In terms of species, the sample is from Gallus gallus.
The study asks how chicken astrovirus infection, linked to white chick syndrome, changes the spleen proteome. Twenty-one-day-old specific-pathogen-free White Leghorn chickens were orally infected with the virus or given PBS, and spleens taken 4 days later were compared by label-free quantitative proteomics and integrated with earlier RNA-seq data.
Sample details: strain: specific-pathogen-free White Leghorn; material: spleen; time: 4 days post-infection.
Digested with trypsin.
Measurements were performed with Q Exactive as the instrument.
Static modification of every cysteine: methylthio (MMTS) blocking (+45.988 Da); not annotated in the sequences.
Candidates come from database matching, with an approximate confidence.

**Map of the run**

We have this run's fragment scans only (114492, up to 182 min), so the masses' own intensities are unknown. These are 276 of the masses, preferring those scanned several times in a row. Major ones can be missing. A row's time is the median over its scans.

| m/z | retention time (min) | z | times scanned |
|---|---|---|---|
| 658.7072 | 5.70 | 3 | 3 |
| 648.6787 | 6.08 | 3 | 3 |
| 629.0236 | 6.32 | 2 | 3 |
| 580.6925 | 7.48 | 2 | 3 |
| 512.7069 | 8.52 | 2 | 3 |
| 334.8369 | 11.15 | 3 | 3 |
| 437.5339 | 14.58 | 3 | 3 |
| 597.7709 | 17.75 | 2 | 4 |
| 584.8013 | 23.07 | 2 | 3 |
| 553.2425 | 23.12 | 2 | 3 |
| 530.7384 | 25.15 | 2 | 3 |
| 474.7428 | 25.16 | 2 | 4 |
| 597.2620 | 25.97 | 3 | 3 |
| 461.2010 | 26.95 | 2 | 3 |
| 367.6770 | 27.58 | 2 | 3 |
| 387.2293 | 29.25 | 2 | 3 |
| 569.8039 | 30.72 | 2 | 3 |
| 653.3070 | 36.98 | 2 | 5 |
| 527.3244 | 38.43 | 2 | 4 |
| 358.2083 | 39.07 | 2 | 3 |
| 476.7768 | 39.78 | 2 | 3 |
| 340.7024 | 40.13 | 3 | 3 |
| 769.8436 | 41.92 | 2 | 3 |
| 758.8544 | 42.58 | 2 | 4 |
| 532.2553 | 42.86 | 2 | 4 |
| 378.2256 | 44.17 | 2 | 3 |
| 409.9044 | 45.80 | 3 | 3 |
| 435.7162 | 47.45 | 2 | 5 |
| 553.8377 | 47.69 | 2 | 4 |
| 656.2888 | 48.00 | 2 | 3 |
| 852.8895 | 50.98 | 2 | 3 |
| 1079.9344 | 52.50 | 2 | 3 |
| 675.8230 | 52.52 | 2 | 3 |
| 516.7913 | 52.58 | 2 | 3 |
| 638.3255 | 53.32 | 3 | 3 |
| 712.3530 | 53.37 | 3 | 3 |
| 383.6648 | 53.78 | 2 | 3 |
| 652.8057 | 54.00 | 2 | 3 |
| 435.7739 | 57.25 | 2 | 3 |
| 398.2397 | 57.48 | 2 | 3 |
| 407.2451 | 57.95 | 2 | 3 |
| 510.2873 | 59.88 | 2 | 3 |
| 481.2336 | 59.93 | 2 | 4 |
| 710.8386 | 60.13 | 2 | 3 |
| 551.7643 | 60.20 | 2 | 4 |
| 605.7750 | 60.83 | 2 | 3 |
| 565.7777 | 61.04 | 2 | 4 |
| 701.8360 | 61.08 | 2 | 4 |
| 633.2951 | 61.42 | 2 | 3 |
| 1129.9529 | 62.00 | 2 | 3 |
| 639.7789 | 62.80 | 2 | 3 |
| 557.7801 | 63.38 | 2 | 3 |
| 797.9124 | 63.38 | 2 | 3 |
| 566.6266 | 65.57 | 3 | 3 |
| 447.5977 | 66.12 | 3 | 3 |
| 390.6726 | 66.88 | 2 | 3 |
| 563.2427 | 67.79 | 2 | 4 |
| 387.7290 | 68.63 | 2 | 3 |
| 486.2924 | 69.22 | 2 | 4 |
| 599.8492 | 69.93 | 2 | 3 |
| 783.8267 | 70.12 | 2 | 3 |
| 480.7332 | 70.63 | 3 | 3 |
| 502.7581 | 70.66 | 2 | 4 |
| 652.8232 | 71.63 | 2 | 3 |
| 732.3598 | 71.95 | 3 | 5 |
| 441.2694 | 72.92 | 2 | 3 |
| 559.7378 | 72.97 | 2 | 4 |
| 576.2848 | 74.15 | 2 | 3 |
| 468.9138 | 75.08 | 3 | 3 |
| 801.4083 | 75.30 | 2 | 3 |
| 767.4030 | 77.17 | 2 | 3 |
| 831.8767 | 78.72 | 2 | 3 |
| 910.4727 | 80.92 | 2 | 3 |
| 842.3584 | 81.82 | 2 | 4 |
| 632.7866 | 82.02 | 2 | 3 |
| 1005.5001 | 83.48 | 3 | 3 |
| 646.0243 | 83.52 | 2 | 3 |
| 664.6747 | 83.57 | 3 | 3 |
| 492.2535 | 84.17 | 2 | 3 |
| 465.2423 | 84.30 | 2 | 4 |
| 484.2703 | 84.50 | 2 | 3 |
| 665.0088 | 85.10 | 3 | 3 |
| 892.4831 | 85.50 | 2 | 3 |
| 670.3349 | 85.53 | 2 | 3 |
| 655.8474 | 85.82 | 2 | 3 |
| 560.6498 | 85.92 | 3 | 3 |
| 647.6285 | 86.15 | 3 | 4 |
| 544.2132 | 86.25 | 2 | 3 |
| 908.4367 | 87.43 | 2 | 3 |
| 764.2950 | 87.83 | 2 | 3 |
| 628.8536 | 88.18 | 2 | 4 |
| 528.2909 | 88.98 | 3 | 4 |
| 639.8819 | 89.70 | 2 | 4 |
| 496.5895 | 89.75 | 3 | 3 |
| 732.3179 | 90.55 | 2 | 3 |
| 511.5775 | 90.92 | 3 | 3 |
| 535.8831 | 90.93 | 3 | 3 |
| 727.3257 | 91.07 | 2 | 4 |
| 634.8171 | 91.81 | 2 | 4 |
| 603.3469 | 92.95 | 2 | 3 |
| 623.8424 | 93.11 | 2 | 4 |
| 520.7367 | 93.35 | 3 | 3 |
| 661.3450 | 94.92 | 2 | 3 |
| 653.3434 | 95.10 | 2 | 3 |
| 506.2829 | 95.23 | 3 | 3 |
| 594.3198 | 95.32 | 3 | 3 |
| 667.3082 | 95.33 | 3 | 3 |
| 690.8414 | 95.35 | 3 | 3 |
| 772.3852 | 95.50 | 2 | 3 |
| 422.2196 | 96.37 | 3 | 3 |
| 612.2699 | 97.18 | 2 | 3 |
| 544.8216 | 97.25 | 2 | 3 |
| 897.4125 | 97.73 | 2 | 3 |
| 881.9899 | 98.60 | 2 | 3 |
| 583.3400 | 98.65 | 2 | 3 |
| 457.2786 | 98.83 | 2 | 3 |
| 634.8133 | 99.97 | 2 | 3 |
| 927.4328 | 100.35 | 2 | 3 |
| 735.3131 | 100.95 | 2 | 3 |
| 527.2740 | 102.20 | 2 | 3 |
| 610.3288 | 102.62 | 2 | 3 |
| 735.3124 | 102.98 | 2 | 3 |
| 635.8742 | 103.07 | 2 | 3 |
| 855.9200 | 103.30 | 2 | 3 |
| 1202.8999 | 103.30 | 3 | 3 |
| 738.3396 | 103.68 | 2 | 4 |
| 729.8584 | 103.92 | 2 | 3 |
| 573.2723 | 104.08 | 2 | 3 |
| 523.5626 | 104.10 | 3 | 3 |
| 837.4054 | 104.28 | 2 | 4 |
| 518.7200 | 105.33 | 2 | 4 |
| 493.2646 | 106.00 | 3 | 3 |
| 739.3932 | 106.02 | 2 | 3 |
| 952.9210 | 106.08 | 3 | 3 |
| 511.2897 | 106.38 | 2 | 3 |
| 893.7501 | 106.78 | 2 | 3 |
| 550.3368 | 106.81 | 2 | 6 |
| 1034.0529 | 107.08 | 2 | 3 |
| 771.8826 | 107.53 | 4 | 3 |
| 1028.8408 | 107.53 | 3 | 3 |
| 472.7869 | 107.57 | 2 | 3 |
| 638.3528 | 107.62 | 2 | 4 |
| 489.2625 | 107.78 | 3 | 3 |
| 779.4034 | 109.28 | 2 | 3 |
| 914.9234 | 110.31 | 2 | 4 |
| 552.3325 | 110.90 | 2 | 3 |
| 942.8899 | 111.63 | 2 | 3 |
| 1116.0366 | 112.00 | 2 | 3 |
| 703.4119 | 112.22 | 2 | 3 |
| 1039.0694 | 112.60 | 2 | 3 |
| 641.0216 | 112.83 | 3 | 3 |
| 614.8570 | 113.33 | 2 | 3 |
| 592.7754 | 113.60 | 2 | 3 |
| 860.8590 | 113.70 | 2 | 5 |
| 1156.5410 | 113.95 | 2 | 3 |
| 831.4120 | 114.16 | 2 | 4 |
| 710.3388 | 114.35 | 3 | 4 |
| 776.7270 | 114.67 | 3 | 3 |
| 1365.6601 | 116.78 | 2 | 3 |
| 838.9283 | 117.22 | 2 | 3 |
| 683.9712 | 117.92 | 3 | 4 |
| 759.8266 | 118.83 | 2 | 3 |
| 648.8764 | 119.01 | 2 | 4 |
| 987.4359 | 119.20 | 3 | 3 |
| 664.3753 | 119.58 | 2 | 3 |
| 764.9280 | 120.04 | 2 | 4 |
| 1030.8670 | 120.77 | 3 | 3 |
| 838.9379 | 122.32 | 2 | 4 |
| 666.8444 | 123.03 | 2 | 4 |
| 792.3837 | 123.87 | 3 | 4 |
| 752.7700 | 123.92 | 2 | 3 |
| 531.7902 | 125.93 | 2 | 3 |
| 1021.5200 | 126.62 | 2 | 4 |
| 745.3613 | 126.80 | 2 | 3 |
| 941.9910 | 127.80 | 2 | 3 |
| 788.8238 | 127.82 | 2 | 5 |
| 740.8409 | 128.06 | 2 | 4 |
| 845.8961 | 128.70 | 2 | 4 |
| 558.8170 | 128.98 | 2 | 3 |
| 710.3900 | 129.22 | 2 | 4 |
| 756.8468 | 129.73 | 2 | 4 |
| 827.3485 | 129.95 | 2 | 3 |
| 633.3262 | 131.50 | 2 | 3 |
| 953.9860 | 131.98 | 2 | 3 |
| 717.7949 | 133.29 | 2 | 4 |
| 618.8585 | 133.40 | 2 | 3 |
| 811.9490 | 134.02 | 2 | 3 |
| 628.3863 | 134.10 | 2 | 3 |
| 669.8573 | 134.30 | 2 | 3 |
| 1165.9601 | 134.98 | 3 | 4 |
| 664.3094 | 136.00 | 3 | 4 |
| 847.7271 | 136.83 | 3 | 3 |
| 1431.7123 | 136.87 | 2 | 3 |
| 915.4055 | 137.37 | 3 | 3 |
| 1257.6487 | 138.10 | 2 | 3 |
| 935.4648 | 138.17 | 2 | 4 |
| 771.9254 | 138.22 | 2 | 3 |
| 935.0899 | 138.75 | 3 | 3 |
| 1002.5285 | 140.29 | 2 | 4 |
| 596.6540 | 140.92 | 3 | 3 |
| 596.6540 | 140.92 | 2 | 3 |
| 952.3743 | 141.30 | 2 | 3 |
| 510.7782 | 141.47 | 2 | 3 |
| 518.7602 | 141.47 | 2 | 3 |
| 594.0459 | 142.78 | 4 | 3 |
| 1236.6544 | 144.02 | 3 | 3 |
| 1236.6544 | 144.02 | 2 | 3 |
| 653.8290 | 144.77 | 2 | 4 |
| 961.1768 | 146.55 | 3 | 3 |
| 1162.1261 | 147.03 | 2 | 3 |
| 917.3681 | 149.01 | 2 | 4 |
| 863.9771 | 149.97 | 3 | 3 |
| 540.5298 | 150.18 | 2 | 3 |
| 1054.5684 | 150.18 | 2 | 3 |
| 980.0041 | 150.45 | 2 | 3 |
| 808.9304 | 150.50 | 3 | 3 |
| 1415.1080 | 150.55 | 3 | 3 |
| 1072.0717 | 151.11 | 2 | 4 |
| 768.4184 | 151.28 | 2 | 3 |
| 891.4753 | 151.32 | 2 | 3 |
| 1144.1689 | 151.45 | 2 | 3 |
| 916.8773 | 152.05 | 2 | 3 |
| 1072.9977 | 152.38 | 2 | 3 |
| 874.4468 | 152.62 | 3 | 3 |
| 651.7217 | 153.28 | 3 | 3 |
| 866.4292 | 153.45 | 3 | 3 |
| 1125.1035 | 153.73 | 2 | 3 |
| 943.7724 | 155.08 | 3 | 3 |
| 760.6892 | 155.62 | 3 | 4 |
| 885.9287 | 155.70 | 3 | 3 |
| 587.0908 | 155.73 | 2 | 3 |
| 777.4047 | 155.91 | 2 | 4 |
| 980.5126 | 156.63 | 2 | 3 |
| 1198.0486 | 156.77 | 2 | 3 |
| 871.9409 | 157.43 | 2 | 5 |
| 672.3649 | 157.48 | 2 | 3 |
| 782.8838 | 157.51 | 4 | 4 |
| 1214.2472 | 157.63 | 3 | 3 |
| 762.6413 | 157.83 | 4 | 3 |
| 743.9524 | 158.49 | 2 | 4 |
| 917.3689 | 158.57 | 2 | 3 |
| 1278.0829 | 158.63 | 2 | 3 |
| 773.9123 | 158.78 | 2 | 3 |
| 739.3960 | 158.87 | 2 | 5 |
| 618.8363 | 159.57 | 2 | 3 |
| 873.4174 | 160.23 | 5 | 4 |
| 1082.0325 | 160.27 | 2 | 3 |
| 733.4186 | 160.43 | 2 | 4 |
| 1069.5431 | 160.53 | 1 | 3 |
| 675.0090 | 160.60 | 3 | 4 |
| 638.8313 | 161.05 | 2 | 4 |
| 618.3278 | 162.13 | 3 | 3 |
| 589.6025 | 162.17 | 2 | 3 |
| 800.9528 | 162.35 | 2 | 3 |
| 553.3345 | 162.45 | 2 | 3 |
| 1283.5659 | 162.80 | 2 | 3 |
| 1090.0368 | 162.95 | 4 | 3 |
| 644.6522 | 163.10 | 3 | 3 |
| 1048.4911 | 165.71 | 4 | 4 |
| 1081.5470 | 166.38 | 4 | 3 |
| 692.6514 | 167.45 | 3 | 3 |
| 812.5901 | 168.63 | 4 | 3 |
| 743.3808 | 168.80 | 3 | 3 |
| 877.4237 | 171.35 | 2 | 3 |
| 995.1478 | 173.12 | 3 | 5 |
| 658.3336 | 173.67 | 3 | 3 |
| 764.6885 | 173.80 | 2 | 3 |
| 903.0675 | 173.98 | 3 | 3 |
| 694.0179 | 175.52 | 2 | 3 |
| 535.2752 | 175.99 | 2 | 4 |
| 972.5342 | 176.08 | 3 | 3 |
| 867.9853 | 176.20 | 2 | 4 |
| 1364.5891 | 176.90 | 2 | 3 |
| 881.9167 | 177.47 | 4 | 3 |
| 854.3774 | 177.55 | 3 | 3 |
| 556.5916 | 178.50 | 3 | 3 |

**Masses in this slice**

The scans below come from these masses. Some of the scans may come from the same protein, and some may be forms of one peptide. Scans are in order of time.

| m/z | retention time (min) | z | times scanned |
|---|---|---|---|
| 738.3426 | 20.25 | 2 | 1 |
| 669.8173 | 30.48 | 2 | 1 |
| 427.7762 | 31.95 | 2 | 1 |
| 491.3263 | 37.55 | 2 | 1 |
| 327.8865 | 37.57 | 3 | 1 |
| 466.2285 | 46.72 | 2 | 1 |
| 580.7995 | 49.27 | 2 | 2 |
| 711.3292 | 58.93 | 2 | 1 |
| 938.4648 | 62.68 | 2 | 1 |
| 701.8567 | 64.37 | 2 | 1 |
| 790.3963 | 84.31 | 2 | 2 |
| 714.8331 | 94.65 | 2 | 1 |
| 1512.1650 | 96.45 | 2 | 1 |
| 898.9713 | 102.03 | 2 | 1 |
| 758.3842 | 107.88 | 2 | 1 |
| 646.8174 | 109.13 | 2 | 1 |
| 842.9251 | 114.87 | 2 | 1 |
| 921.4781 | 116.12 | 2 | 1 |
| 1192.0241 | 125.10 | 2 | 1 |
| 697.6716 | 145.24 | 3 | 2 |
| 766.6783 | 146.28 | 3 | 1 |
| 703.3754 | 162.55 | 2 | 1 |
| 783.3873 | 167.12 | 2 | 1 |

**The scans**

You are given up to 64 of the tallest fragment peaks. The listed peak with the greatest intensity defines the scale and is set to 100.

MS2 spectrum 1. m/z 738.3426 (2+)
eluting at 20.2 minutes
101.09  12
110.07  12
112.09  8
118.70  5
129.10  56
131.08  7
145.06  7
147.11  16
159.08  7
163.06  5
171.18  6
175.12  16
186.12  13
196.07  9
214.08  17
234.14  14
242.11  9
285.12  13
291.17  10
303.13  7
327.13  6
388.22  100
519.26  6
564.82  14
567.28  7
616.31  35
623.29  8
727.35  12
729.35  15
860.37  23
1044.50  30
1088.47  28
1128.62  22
Matched peaks:
| m/z | ion |
|---|---|
| 147.11 | y1 |
| 234.14 | y2 |
| 291.17 | y3 |
| 388.22 | y4 |
| 519.26 | y5 |
| 616.31 | y6 |
| 1044.50 | y10 |
| 145.06 | b2 |
| 303.13 | b4 |
| 860.37 | b9 |
| 1088.47 | b11 |
| 129.10 | y1-H2O |
| 727.35 | y7-NH3 |
| 214.08 | b3-H2O |
| 285.12 | b4-H2O |
| 729.35 | p-H2O 2+ |
| 131.08 | int. SA-CO |
| 159.08 | int. SA |
| 242.11 | int. PGS |
Leading candidate: GSSAEGDKQPMPGSK, 99%
Source protein: Serine/threonine-protein kinase 10 (STK10, F1NBT0)

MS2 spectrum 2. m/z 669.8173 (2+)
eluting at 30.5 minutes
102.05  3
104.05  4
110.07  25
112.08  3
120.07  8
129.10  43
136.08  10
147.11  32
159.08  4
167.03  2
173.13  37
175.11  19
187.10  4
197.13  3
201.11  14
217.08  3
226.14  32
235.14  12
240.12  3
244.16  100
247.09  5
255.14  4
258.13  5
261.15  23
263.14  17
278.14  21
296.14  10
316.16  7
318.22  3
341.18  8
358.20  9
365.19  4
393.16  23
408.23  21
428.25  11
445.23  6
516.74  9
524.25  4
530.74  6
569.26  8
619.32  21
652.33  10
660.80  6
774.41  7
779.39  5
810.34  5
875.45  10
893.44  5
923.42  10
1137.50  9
Matched peaks:
| m/z | ion |
|---|---|
| 147.11 | y1 |
| 779.39 | y6 |
| 893.44 | y7 |
| 1137.50 | y9 |
| 569.26 | y9 2+ |
| 810.34 | b7 |
| 923.42 | b8 |
| 530.74 | b9 2+ |
| 129.10 | y1-H2O |
| 173.13 | a2 |
| 660.80 | p-NH3 2+ |
| 365.19 | int. HNL |
| 104.05 | Imm-M |
| 110.07 | Imm-H |
Leading candidate: SLDENHNLHMK with an M+1 precursor, 99%
Source protein: Serine/threonine-protein kinase 10 (STK10, F1NBT0)

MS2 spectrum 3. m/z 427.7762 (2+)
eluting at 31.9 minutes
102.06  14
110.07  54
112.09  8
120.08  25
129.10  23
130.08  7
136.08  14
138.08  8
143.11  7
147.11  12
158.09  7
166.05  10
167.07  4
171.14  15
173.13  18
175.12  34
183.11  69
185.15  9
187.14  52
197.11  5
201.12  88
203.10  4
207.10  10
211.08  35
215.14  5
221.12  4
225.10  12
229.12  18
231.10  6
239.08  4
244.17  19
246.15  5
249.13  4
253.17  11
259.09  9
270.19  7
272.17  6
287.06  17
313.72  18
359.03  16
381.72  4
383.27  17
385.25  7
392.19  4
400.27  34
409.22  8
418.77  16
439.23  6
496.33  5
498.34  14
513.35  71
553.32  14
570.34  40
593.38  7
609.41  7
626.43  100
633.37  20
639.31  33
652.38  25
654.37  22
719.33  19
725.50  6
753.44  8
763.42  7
Matched peaks:
| m/z | ion |
|---|---|
| 147.11 | y1 |
| 244.17 | y2 |
| 400.27 | y3 |
| 513.35 | y4 |
| 626.43 | y5 |
| 313.72 | y5 2+ |
| 725.50 | y6 |
| 229.12 | b2 |
| 496.33 | y4-NH3 |
| 609.41 | y5-NH3 |
| 593.38 | b5-H2O |
| 102.06 | a1 |
| 201.12 | a2 |
| 418.77 | p-H2O 2+ |
| 112.09 | Imm-R-NH3 |
Leading candidate: EVLLRPK, 95%
Source protein: Neutral alpha-glucosidase AB (A0A8V0X2C5)

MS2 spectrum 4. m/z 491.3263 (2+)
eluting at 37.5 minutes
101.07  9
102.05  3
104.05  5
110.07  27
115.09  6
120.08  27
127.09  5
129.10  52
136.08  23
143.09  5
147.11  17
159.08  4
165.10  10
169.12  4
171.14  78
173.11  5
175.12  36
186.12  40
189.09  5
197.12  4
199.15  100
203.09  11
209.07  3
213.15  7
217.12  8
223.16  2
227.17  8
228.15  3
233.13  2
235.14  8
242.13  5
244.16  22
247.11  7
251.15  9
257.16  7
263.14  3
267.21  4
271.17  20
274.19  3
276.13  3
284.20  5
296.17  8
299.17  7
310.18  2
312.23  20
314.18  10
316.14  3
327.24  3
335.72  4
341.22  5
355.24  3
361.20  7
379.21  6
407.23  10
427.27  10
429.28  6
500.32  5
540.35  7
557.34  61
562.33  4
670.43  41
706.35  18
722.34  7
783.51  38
Matched peaks:
| m/z | ion |
|---|---|
| 244.16 | y2 |
| 429.28 | y4 |
| 500.32 | y5 |
| 557.34 | y6 |
| 670.43 | y7 |
| 335.72 | y7 2+ |
| 783.51 | y8 |
| 312.23 | b3 |
| 129.10 | y1-H2O |
| 355.24 | y3-NH3 |
| 257.16 | int. AGK |
| 284.20 | int. ILG |
| 299.17 | int. LGAG |
| 314.18 | int. GAGK |
Leading candidate: VVILGAGKPK, 99%
Source protein: Neutral alpha-glucosidase AB (A0A8V0X2C5)

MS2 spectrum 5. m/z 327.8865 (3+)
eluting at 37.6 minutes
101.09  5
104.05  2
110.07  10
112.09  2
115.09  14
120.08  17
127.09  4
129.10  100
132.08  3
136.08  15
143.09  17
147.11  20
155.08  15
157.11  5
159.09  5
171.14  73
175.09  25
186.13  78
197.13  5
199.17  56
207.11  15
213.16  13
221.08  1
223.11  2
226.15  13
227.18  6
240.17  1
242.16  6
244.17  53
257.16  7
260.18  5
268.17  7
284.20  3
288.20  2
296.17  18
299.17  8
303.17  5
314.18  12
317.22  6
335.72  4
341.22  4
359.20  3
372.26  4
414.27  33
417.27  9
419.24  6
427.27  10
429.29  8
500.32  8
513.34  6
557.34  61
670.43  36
The same neutral mass as scan 4, in a different charge state and at about the same time. The peaks in common include scan 4's y2, y4, y5, y6, y7 and y7 2+.
Matched peaks:
| m/z | ion |
|---|---|
| 147.11 | y1 |
| 244.17 | y2 |
| 372.26 | y3 |
| 429.29 | y4 |
| 500.32 | y5 |
| 557.34 | y6 |
| 670.43 | y7 |
| 335.72 | y7 2+ |
| 129.10 | y1-H2O |
| 257.16 | int. AGK |
| 284.20 | int. ILG |
| 299.17 | int. LGAG |
| 314.18 | int. GAGK |
Leading candidate: VVILGAGKPK, 98%
Source protein: Neutral alpha-glucosidase AB (A0A8V0X2C5)

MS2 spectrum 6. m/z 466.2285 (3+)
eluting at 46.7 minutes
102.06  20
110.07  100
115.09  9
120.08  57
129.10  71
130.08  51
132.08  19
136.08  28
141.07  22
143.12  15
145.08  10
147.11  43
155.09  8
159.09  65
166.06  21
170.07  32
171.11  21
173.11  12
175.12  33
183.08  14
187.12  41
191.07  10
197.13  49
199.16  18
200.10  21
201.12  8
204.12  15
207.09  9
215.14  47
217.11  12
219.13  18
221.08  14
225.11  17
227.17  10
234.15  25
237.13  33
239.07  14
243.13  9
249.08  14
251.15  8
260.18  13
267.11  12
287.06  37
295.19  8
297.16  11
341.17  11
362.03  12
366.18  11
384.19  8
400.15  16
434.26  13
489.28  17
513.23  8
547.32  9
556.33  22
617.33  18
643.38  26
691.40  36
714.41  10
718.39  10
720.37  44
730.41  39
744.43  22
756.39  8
Matched peaks:
| m/z | ion |
|---|---|
| 147.11 | y1 |
| 287.06 | b2 |
| 400.15 | b3 |
| 513.23 | b4 |
| 102.06 | Imm-E |
| 110.07 | Imm-H |
Leading candidate: CHLLIEHETQK, 45%
Source protein: Serine/threonine-protein kinase 10 (STK10, F1NBT0), if the peptide is right

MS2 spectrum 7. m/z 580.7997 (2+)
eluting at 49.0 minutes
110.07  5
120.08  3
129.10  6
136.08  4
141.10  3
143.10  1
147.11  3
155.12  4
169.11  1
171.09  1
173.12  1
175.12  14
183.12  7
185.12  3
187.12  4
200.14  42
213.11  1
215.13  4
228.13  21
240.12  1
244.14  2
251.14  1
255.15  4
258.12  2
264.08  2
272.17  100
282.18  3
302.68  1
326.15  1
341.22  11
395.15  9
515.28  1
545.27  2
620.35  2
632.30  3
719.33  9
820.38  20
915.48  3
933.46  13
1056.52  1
Matched peaks:
| m/z | ion |
|---|---|
| 175.12 | y1 |
| 272.17 | y2 |
| 545.27 | y5 |
| 632.30 | y6 |
| 719.33 | y7 |
| 820.38 | y8 |
| 933.46 | y9 |
| 228.13 | b2 |
| 341.22 | b3 |
| 255.15 | y2-NH3 |
| 200.14 | a2 |
Leading candidate: NLLTSSSADPR, 99%
Source protein: Neutral alpha-glucosidase AB (A0A8V0X2C5)

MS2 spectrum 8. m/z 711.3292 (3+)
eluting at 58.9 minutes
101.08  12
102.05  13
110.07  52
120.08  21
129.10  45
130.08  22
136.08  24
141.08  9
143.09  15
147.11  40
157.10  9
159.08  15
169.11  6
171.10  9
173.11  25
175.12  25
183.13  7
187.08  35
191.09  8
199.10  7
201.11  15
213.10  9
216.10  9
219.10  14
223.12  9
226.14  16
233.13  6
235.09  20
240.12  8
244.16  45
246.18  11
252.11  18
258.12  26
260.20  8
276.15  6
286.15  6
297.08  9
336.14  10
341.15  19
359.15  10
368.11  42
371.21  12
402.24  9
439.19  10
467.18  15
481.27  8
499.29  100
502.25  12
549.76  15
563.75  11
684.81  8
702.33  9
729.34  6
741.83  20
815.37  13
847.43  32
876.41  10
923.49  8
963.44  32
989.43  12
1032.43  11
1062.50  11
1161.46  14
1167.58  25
Matched peaks:
| m/z | ion |
|---|---|
| 147.11 | y1 |
| 276.15 | y2 |
| 502.25 | y4 |
| 815.37 | b7 |
| 989.43 | b9 |
| 563.75 | b10 2+ |
| 684.81 | b12 2+ |
| 741.83 | b13 2+ |
| 191.09 | a2 |
| 110.07 | Imm-H |
| 120.08 | Imm-F |
Leading candidate: SMVDRPESSHLENFPEEK with an M+1 precursor, 90%
Source protein: Serine/threonine-protein kinase 10 (STK10, F1NBT0)

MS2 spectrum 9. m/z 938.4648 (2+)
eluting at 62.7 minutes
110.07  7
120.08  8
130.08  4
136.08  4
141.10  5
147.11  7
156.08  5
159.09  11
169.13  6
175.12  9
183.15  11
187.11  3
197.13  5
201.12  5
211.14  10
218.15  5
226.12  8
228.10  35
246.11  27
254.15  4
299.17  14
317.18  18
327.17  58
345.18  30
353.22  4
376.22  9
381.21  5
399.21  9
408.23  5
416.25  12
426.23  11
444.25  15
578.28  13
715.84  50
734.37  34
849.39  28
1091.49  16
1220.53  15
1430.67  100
Matched peaks:
| m/z | ion |
|---|---|
| 147.11 | y1 |
| 218.15 | y2 |
| 376.22 | y4 |
| 578.28 | y6 |
| 734.37 | y8 |
| 849.39 | y9 |
| 1091.49 | y11 |
| 1220.53 | y12 |
| 1430.67 | y14 |
| 715.84 | y14 2+ |
| 246.11 | b3 |
| 345.18 | b4 |
| 444.25 | b5 |
| 130.08 | y1-NH3 |
| 201.12 | y2-NH3 |
| 228.10 | b3-H2O |
| 327.17 | b4-H2O |
| 426.23 | b5-H2O |
| 317.18 | a4 |
| 416.25 | a5 |
| 169.13 | int. VP-CO |
| 183.15 | int. PL-CO |
| 187.11 | int. SV |
| 197.13 | int. VP |
| 211.14 | int. PL |
Leading candidate: TGSVVPLENQN(deam)GVSDSAAK with an M+2 precursor, 90%
Source protein: Acetylserotonin O-methyltransferase like (ASMTL, E1BY36)

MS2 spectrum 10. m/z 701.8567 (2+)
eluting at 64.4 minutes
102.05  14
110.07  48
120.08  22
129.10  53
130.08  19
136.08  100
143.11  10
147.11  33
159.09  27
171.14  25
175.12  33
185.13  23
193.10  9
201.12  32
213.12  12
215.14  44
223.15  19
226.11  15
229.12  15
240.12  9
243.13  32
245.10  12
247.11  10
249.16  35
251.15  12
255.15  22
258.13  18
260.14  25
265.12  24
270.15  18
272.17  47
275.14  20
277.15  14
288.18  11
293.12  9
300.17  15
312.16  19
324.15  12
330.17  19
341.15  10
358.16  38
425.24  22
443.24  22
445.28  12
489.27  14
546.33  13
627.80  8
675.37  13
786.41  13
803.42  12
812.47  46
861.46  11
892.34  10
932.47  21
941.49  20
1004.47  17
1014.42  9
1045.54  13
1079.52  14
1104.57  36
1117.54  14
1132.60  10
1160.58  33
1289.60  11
Matched peaks:
| m/z | ion |
|---|---|
| 445.28 | y4 |
| 546.33 | y5 |
| 675.37 | y6 |
| 803.42 | y7 |
| 932.47 | y8 |
| 1045.54 | y9 |
| 1160.58 | y10 |
| 243.13 | b2 |
| 358.16 | b3 |
| 786.41 | y7-NH3 |
| 215.14 | a2 |
| 330.17 | a3 |
| 102.05 | Imm-E |
Leading candidate: IEDLEQETGIQK, 99%
Source protein: GRIP and coiled-coil domain containing 2 (GCC2, A0A8V0YKB0)

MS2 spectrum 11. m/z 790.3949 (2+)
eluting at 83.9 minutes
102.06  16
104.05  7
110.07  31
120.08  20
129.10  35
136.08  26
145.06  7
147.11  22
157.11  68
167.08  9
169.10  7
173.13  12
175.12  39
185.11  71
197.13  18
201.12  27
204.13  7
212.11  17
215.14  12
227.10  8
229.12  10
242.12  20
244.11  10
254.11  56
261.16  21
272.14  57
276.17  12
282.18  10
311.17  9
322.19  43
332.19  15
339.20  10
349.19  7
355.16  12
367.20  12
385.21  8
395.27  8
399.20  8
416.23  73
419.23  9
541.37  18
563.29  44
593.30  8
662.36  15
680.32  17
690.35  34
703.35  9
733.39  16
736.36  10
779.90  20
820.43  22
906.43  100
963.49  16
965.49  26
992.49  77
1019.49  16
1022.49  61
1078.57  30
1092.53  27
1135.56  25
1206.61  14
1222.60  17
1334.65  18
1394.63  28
Matched peaks:
| m/z | ion |
|---|---|
| 175.12 | y1 |
| 416.23 | y4 |
| 563.29 | y5 |
| 662.36 | y6 |
| 733.39 | y7 |
| 820.43 | y8 |
| 1022.49 | y10 |
| 1135.56 | y11 |
| 1222.60 | y12 |
| 1394.63 | y14 |
| 399.20 | y4-NH3 |
| 120.08 | Imm-F |
Leading candidate: LAN(deam)GSLDSSAVFPGSR with an M+1 precursor, 90%
Source protein: Serine/threonine-protein kinase 10 (STK10, F1NBT0)

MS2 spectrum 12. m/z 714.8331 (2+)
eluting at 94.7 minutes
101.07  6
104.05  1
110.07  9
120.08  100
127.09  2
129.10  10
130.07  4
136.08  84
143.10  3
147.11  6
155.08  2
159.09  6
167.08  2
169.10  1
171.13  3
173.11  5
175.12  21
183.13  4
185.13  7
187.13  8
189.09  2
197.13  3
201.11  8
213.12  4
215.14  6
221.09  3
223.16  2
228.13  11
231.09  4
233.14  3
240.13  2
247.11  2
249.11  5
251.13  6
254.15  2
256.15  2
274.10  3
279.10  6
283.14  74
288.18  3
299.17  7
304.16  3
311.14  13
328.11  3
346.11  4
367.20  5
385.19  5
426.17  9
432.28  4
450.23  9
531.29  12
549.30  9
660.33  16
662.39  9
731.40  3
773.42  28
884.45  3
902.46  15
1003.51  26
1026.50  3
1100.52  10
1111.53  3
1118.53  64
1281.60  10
Matched peaks:
| m/z | ion |
|---|---|
| 175.12 | y1 |
| 304.16 | y2 |
| 531.29 | y4 |
| 660.33 | y5 |
| 773.42 | y6 |
| 902.46 | y7 |
| 1003.51 | y8 |
| 1118.53 | y9 |
| 1281.60 | y10 |
| 311.14 | b2 |
| 426.17 | b3 |
| 884.45 | y7-H2O |
| 1100.52 | y9-H2O |
| 283.14 | a2 |
| 228.13 | int. NL |
| 279.10 | int. YD |
| 120.08 | Imm-F |
| 136.08 | Imm-Y |
Leading candidate: FYDTELENLER, 99%
Source protein: Serine/threonine-protein kinase 10 (STK10, F1NBT0)

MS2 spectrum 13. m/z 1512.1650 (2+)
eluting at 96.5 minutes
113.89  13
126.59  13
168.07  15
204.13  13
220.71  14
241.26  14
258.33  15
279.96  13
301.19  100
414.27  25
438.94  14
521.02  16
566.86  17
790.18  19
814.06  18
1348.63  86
Matched peaks:
| m/z | ion |
|---|---|
| 204.13 | y2 |
| 301.19 | y3 |
| 414.27 | y4 |
Leading candidate: AEVLEEIEDSRDEAEDDDSSESASLPGK with an M+1 precursor, 60%
Source protein: Serine/threonine-protein kinase 10 (STK10, F1NBT0), if the peptide is right

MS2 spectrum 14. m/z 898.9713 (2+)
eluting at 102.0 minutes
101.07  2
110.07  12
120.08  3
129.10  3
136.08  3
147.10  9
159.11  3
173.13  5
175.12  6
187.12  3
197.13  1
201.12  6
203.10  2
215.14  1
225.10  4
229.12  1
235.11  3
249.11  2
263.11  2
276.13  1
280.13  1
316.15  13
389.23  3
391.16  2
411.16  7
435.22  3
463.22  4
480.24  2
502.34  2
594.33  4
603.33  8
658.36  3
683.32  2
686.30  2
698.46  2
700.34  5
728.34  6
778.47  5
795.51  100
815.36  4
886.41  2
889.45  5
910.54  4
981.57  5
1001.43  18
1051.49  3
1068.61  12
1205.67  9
Matched peaks:
| m/z | ion |
|---|---|
| 175.12 | y1 |
| 502.34 | y4 |
| 698.46 | y6 |
| 795.51 | y7 |
| 910.54 | y8 |
| 981.57 | y9 |
| 1068.61 | y10 |
| 1205.67 | y11 |
| 603.33 | y11 2+ |
| 201.12 | b2 |
| 316.15 | b3 |
| 463.22 | b4 |
| 728.34 | b6 |
| 815.36 | b7 |
| 886.41 | b8 |
| 1001.43 | b9 |
| 594.33 | y11-H2O 2+ |
| 658.36 | y12-H2O 2+ |
| 173.13 | a2 |
| 435.22 | a4 |
| 700.34 | a6 |
| 197.13 | int. PV |
| 215.14 | int. LT |
| 225.10 | int. HS |
| 229.12 | int. LD |
| 276.13 | int. FQ |
| 391.16 | int. DFQ |
| 411.16 | int. HSAD |
| 101.07 | Imm-Q |
| 110.07 | Imm-H |
| 120.08 | Imm-F |
Leading candidate: SLDFQHSADPPVLTLR with an M+1 precursor, 99%
Source protein: Neutral alpha-glucosidase AB (A0A8V0X2C5)

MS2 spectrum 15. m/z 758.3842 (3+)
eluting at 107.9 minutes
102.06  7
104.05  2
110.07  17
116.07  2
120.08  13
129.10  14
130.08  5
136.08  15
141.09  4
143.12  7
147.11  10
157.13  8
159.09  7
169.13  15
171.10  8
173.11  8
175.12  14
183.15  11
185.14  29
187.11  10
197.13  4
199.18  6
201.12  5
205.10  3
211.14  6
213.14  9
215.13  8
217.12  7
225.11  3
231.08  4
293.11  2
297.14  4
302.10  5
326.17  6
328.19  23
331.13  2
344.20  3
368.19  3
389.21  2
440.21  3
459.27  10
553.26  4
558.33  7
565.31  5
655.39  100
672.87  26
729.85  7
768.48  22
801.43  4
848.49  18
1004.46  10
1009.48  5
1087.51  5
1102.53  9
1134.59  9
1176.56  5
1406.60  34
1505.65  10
Matched peaks:
| m/z | ion |
|---|---|
| 175.12 | y1 |
| 459.27 | y4 |
| 558.33 | y5 |
| 655.39 | y6 |
| 768.48 | y7 |
| 328.19 | b3 |
| 1004.46 | b8 |
| 553.26 | b9 2+ |
| 1176.56 | b10 |
| 1406.60 | b12 |
| 1505.65 | b13 |
| 1087.51 | b9-H2O |
| 197.13 | int. PV |
| 211.14 | int. LP |
| 302.10 | int. ADD |
| 368.19 | int. PVGN |
| 102.06 | Imm-E |
| 120.08 | Imm-F |
Leading candidate: VIDRFEDETADDVLPVGNIR, 99%
Source protein: Protein AATF (AATF, Q5ZIM6)

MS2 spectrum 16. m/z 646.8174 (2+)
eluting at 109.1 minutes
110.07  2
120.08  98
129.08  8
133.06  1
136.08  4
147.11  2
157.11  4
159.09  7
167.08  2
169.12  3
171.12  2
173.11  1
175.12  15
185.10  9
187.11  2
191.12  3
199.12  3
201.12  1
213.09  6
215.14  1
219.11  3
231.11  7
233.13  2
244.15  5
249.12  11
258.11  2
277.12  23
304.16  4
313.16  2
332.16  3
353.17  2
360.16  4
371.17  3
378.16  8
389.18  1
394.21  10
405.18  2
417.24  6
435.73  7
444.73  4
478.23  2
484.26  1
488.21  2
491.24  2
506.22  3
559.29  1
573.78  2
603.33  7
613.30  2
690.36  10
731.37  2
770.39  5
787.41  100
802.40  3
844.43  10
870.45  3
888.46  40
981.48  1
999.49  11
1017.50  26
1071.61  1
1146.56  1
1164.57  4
Matched peaks:
| m/z | ion |
|---|---|
| 175.12 | y1 |
| 304.16 | y2 |
| 417.24 | y3 |
| 603.33 | y4 |
| 690.36 | y5 |
| 787.41 | y6 |
| 394.21 | y6 2+ |
| 888.46 | y7 |
| 444.73 | y7 2+ |
| 1017.50 | y8 |
| 1164.57 | y9 |
| 405.18 | b4 |
| 506.22 | b5 |
| 770.39 | y6-NH3 |
| 870.45 | y7-H2O |
| 435.73 | y7-H2O 2+ |
| 999.49 | y8-H2O |
| 1146.56 | y9-H2O |
| 573.78 | y9-H2O 2+ |
| 488.21 | b5-H2O |
| 478.23 | a5 |
| 191.12 | int. AF-CO |
| 219.11 | int. AF |
| 249.12 | int. FE-CO |
| 277.12 | int. FE |
| 371.17 | int. PSW |
| 484.26 | int. PSWL |
| 613.30 | int. PSWLE |
| 120.08 | Imm-F |
| 159.09 | Imm-W |
Leading candidate: GAFETPSWLER, 99%
Source protein: Neutral alpha-glucosidase AB (A0A8V0X2C5)

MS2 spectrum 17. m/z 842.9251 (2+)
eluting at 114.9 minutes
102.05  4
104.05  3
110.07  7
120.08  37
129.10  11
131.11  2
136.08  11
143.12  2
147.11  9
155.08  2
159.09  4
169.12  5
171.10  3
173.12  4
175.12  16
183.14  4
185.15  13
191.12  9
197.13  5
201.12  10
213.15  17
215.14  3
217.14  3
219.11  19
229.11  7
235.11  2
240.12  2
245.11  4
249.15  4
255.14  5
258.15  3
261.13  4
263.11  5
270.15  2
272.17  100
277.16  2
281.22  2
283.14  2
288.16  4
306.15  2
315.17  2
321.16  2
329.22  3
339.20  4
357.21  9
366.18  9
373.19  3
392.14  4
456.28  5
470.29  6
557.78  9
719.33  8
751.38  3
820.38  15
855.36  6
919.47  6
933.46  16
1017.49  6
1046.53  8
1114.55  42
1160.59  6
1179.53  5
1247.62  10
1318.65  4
Matched peaks:
| m/z | ion |
|---|---|
| 175.12 | y1 |
| 272.17 | y2 |
| 719.33 | y7 |
| 820.38 | y8 |
| 933.46 | y9 |
| 1046.53 | y10 |
| 1160.59 | y11 |
| 1247.62 | y12 |
| 1318.65 | y13 |
| 219.11 | b2 |
| 366.18 | b3 |
| 751.38 | b7 |
| 191.12 | a2 |
| 306.15 | int. FAS |
| 315.17 | int. SNL |
| 120.08 | Imm-F |
Leading candidate: FAFASNLLTSSSADPR with an M+1 precursor, 99%
Source protein: Neutral alpha-glucosidase AB (A0A8V0X2C5)

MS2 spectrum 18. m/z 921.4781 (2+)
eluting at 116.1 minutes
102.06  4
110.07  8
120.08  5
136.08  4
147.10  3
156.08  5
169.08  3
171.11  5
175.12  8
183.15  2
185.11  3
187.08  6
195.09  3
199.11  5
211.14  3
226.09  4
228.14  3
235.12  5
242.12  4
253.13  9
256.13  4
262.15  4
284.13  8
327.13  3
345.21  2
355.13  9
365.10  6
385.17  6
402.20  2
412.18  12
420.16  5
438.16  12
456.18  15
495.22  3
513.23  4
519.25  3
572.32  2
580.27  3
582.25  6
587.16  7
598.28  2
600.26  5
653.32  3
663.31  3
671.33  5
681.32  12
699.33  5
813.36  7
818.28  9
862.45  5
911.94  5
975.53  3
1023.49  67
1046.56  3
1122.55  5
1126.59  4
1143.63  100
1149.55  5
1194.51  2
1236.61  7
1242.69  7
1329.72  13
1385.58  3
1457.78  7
Matched peaks:
| m/z | ion |
|---|---|
| 175.12 | y1 |
| 862.45 | y7 |
| 975.53 | y8 |
| 1046.56 | y9 |
| 1143.63 | y10 |
| 572.32 | y10 2+ |
| 1242.69 | y11 |
| 1329.72 | y12 |
| 1457.78 | y13 |
| 199.11 | b2 |
| 256.13 | b3 |
| 385.17 | b4 |
| 513.23 | b5 |
| 600.26 | b6 |
| 699.33 | b7 |
| 1126.59 | y10-NH3 |
| 495.22 | b5-H2O |
| 582.25 | b6-H2O |
| 681.32 | b7-H2O |
| 171.11 | a2 |
| 671.33 | a7 |
| 412.18 | int. PGEQ |
| 598.28 | int. PGEQSV |
| 102.06 | Imm-E |
| 120.08 | Imm-F |
Leading candidate: TPGEQSVPALNLQNAFR, 99%
Source protein: FACT complex subunit (A0A8V0X2U7)

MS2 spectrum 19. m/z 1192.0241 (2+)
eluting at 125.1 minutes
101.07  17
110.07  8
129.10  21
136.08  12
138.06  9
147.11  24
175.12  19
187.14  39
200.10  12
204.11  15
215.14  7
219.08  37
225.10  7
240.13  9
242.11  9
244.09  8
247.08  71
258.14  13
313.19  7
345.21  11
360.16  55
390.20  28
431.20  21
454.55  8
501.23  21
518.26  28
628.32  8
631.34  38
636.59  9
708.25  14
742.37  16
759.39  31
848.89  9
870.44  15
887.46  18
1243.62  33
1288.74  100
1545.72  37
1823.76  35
Matched peaks:
| m/z | ion |
|---|---|
| 390.20 | y3 |
| 518.26 | y4 |
| 631.34 | y5 |
| 759.39 | y6 |
| 887.46 | y7 |
| 1243.62 | y10 |
| 1545.72 | y13 |
| 1823.76 | y15 |
| 247.08 | b2 |
| 360.16 | b3 |
| 431.20 | b4 |
| 708.25 | b6 |
| 129.10 | y1-H2O |
| 501.23 | y4-NH3 |
| 742.37 | y6-NH3 |
| 870.44 | y7-NH3 |
| 219.08 | a2 |
| 200.10 | int. AQ |
| 244.09 | int. NE |
| 101.07 | Imm-Q |
Leading candidate: DMLAQCESNTNELQQLQNEK with an M+1 precursor, 99%
Source protein: Serine/threonine-protein kinase 10 (STK10, F1NBT0)

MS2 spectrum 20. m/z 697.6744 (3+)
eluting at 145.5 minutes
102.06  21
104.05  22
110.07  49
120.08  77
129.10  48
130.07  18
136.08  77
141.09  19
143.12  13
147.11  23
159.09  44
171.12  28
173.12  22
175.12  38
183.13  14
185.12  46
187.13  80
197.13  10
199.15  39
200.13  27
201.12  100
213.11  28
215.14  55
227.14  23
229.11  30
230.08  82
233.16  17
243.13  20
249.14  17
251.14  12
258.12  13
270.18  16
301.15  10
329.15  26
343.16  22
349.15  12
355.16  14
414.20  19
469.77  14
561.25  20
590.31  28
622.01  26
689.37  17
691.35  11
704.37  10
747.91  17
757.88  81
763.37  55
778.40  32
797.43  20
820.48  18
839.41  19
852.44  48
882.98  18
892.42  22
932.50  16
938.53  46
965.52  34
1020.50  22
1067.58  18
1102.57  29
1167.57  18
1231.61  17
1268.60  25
Matched peaks:
| m/z | ion |
|---|---|
| 175.12 | y1 |
| 590.31 | y5 |
| 689.37 | y6 |
| 852.44 | y7 |
| 965.52 | y8 |
| 1102.57 | y9 |
| 1231.61 | y10 |
| 757.88 | y12 2+ |
| 839.41 | y13 2+ |
| 229.11 | b2 |
| 343.16 | b3 |
| 414.20 | b4 |
| 201.12 | a2 |
| 102.06 | Imm-E |
| 104.05 | Imm-M |
| 110.07 | Imm-H |
| 136.08 | Imm-Y |
| 159.09 | Imm-W |
Leading candidate: DLNAYPWEHLYVMVNAR, 99%
Source protein: Methylosome subunit pICln (CLNS1A, A0A8V0X4F1)

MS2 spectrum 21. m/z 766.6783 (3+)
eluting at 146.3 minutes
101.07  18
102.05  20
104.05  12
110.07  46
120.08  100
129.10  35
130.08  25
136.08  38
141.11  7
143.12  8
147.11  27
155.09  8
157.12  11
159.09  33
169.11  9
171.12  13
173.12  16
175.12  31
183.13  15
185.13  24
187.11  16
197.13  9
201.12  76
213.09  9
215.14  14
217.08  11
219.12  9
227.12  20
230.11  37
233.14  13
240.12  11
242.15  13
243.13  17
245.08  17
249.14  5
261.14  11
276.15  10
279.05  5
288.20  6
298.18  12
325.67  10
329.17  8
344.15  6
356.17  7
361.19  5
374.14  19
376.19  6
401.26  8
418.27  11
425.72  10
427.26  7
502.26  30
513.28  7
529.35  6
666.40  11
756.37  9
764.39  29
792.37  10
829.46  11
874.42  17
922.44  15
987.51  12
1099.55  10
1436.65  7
Matched peaks:
| m/z | ion |
|---|---|
| 175.12 | y1 |
| 288.20 | y2 |
| 529.35 | y4 |
| 666.40 | y5 |
| 829.46 | y6 |
| 1436.65 | y11 |
| 792.37 | y12 2+ |
| 344.15 | b3 |
| 376.19 | int. IFD |
| 101.07 | Imm-Q |
| 110.07 | Imm-H |
| 120.08 | Imm-F |
| 136.08 | Imm-Y |
Leading candidate: DIDEEIFDDDDFYHQLLR, 90%
Source protein: Protein AATF (AATF, Q5ZIM6)

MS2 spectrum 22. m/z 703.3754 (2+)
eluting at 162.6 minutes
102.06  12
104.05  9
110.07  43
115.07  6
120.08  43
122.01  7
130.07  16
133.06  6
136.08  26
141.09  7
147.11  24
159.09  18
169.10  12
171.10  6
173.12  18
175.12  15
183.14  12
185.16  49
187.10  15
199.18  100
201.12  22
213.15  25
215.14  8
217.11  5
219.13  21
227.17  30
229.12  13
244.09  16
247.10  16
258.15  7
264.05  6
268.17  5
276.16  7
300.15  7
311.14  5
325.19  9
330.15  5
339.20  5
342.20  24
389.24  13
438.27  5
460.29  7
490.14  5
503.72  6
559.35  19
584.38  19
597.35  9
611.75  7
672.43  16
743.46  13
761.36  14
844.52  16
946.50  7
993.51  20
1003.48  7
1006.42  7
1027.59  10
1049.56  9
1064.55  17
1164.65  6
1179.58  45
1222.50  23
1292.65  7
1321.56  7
Matched peaks:
| m/z | ion |
|---|---|
| 147.11 | y1 |
| 276.16 | y2 |
| 389.24 | y3 |
| 559.35 | y5 |
| 672.43 | y6 |
| 743.46 | y7 |
| 844.52 | y8 |
| 993.51 | y9 |
| 1064.55 | y10 |
| 1179.58 | y11 |
| 227.17 | b2 |
| 342.20 | b3 |
| 258.15 | y2-H2O |
| 199.18 | a2 |
| 300.15 | int. LDA |
| 102.06 | Imm-E |
Leading candidate: LLDACTALGLLEK, 99%
Source protein: Acetylserotonin O-methyltransferase like (ASMTL, E1BY36)

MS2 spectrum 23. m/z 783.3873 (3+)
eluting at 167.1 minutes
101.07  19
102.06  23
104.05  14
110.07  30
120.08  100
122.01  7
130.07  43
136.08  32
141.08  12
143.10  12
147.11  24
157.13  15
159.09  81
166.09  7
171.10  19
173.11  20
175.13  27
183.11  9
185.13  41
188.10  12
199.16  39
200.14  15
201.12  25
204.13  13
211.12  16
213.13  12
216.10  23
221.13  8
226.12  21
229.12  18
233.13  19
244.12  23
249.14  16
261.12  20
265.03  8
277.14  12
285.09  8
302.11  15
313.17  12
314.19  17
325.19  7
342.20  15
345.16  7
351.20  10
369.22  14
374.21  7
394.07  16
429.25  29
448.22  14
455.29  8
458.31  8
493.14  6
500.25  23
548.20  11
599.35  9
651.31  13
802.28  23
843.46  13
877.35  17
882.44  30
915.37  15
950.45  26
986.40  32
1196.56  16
Matched peaks:
| m/z | ion |
|---|---|
| 147.11 | y1 |
| 204.13 | y2 |
| 351.20 | y3 |
| 651.31 | y7 |
| 950.45 | y10 |
| 500.25 | b4 |
| 882.44 | b8 |
| 102.06 | Imm-E |
| 120.08 | Imm-F |
| 159.09 | Imm-W |
Leading candidate: RDLDPGEVWEVVGELGDGAFGK with an M+3 precursor, 75%
Source protein: Serine/threonine-protein kinase 10 (STK10, F1NBT0), if the peptide is right

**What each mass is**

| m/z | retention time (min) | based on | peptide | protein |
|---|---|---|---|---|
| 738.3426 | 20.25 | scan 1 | GSSAEGDKQPMPGSK | STK10 |
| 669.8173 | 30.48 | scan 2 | SLDENHNLHMK with an M+1 precursor | STK10 |
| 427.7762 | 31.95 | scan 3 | EVLLRPK | Neutral alpha-glucosidase AB (A0A8V0X2C5) |
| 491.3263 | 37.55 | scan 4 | VVILGAGKPK | Neutral alpha-glucosidase AB (A0A8V0X2C5) |
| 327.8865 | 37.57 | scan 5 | VVILGAGKPK | Neutral alpha-glucosidase AB (A0A8V0X2C5) |
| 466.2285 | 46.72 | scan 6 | CHLLIEHETQK (only a guess) | STK10, if the peptide is right |
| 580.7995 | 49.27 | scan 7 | NLLTSSSADPR | Neutral alpha-glucosidase AB (A0A8V0X2C5) |
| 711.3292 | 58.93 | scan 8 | SMVDRPESSHLENFPEEK with an M+1 precursor | STK10 |
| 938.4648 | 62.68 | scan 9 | TGSVVPLENQN(deam)GVSDSAAK with an M+2 precursor | ASMTL |
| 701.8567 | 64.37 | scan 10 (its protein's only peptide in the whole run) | IEDLEQETGIQK | GCC2 (rests on one peptide) |
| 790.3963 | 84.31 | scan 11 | LAN(deam)GSLDSSAVFPGSR with an M+1 precursor | STK10 |
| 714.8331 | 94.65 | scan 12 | FYDTELENLER | STK10 |
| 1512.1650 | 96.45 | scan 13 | AEVLEEIEDSRDEAEDDDSSESASLPGK with an M+1 precursor (uncertain) | STK10, if the peptide is right |
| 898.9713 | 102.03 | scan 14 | SLDFQHSADPPVLTLR with an M+1 precursor | Neutral alpha-glucosidase AB (A0A8V0X2C5) |
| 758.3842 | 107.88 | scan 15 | VIDRFEDETADDVLPVGNIR | AATF |
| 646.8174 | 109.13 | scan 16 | GAFETPSWLER | Neutral alpha-glucosidase AB (A0A8V0X2C5) |
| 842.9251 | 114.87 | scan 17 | FAFASNLLTSSSADPR with an M+1 precursor | Neutral alpha-glucosidase AB (A0A8V0X2C5) |
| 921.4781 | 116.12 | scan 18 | TPGEQSVPALNLQNAFR | FACT complex subunit (A0A8V0X2U7) |
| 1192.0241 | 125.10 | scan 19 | DMLAQCESNTNELQQLQNEK with an M+1 precursor | STK10 |
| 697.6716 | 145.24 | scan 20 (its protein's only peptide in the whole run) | DLNAYPWEHLYVMVNAR | CLNS1A (rests on one peptide) |
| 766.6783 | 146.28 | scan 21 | DIDEEIFDDDDFYHQLLR | AATF |
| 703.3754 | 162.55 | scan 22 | LLDACTALGLLEK | ASMTL |
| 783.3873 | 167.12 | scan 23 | RDLDPGEVWEVVGELGDGAFGK with an M+3 precursor (uncertain) | STK10, if the peptide is right |

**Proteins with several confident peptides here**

- Scans 1, 2, 8, 11, 12 and 19: 6 peptides of Serine/threonine-protein kinase 10 (STK10, F1NBT0). These scans cover residues 430-444, 448-481, 609-619, 869-888 and 902-912 of its 969 residues. Scans 6, 13 and 23 may belong here too.
- Scans 3, 4, 5, 7, 14, 16 and 17: 6 peptides of Neutral alpha-glucosidase AB (A0A8V0X2C5). These scans cover residues 170-213 and 219-234 of its 249 residues.
- Scans 9 and 22: 2 peptides of Acetylserotonin O-methyltransferase like (ASMTL, E1BY36). These scans cover residues 274-292 and 347-359 of its 634 residues.
- Scans 15 and 21: 2 peptides of Protein AATF (AATF, Q5ZIM6). These scans cover residues 34-53 and 450-467 of its 574 residues.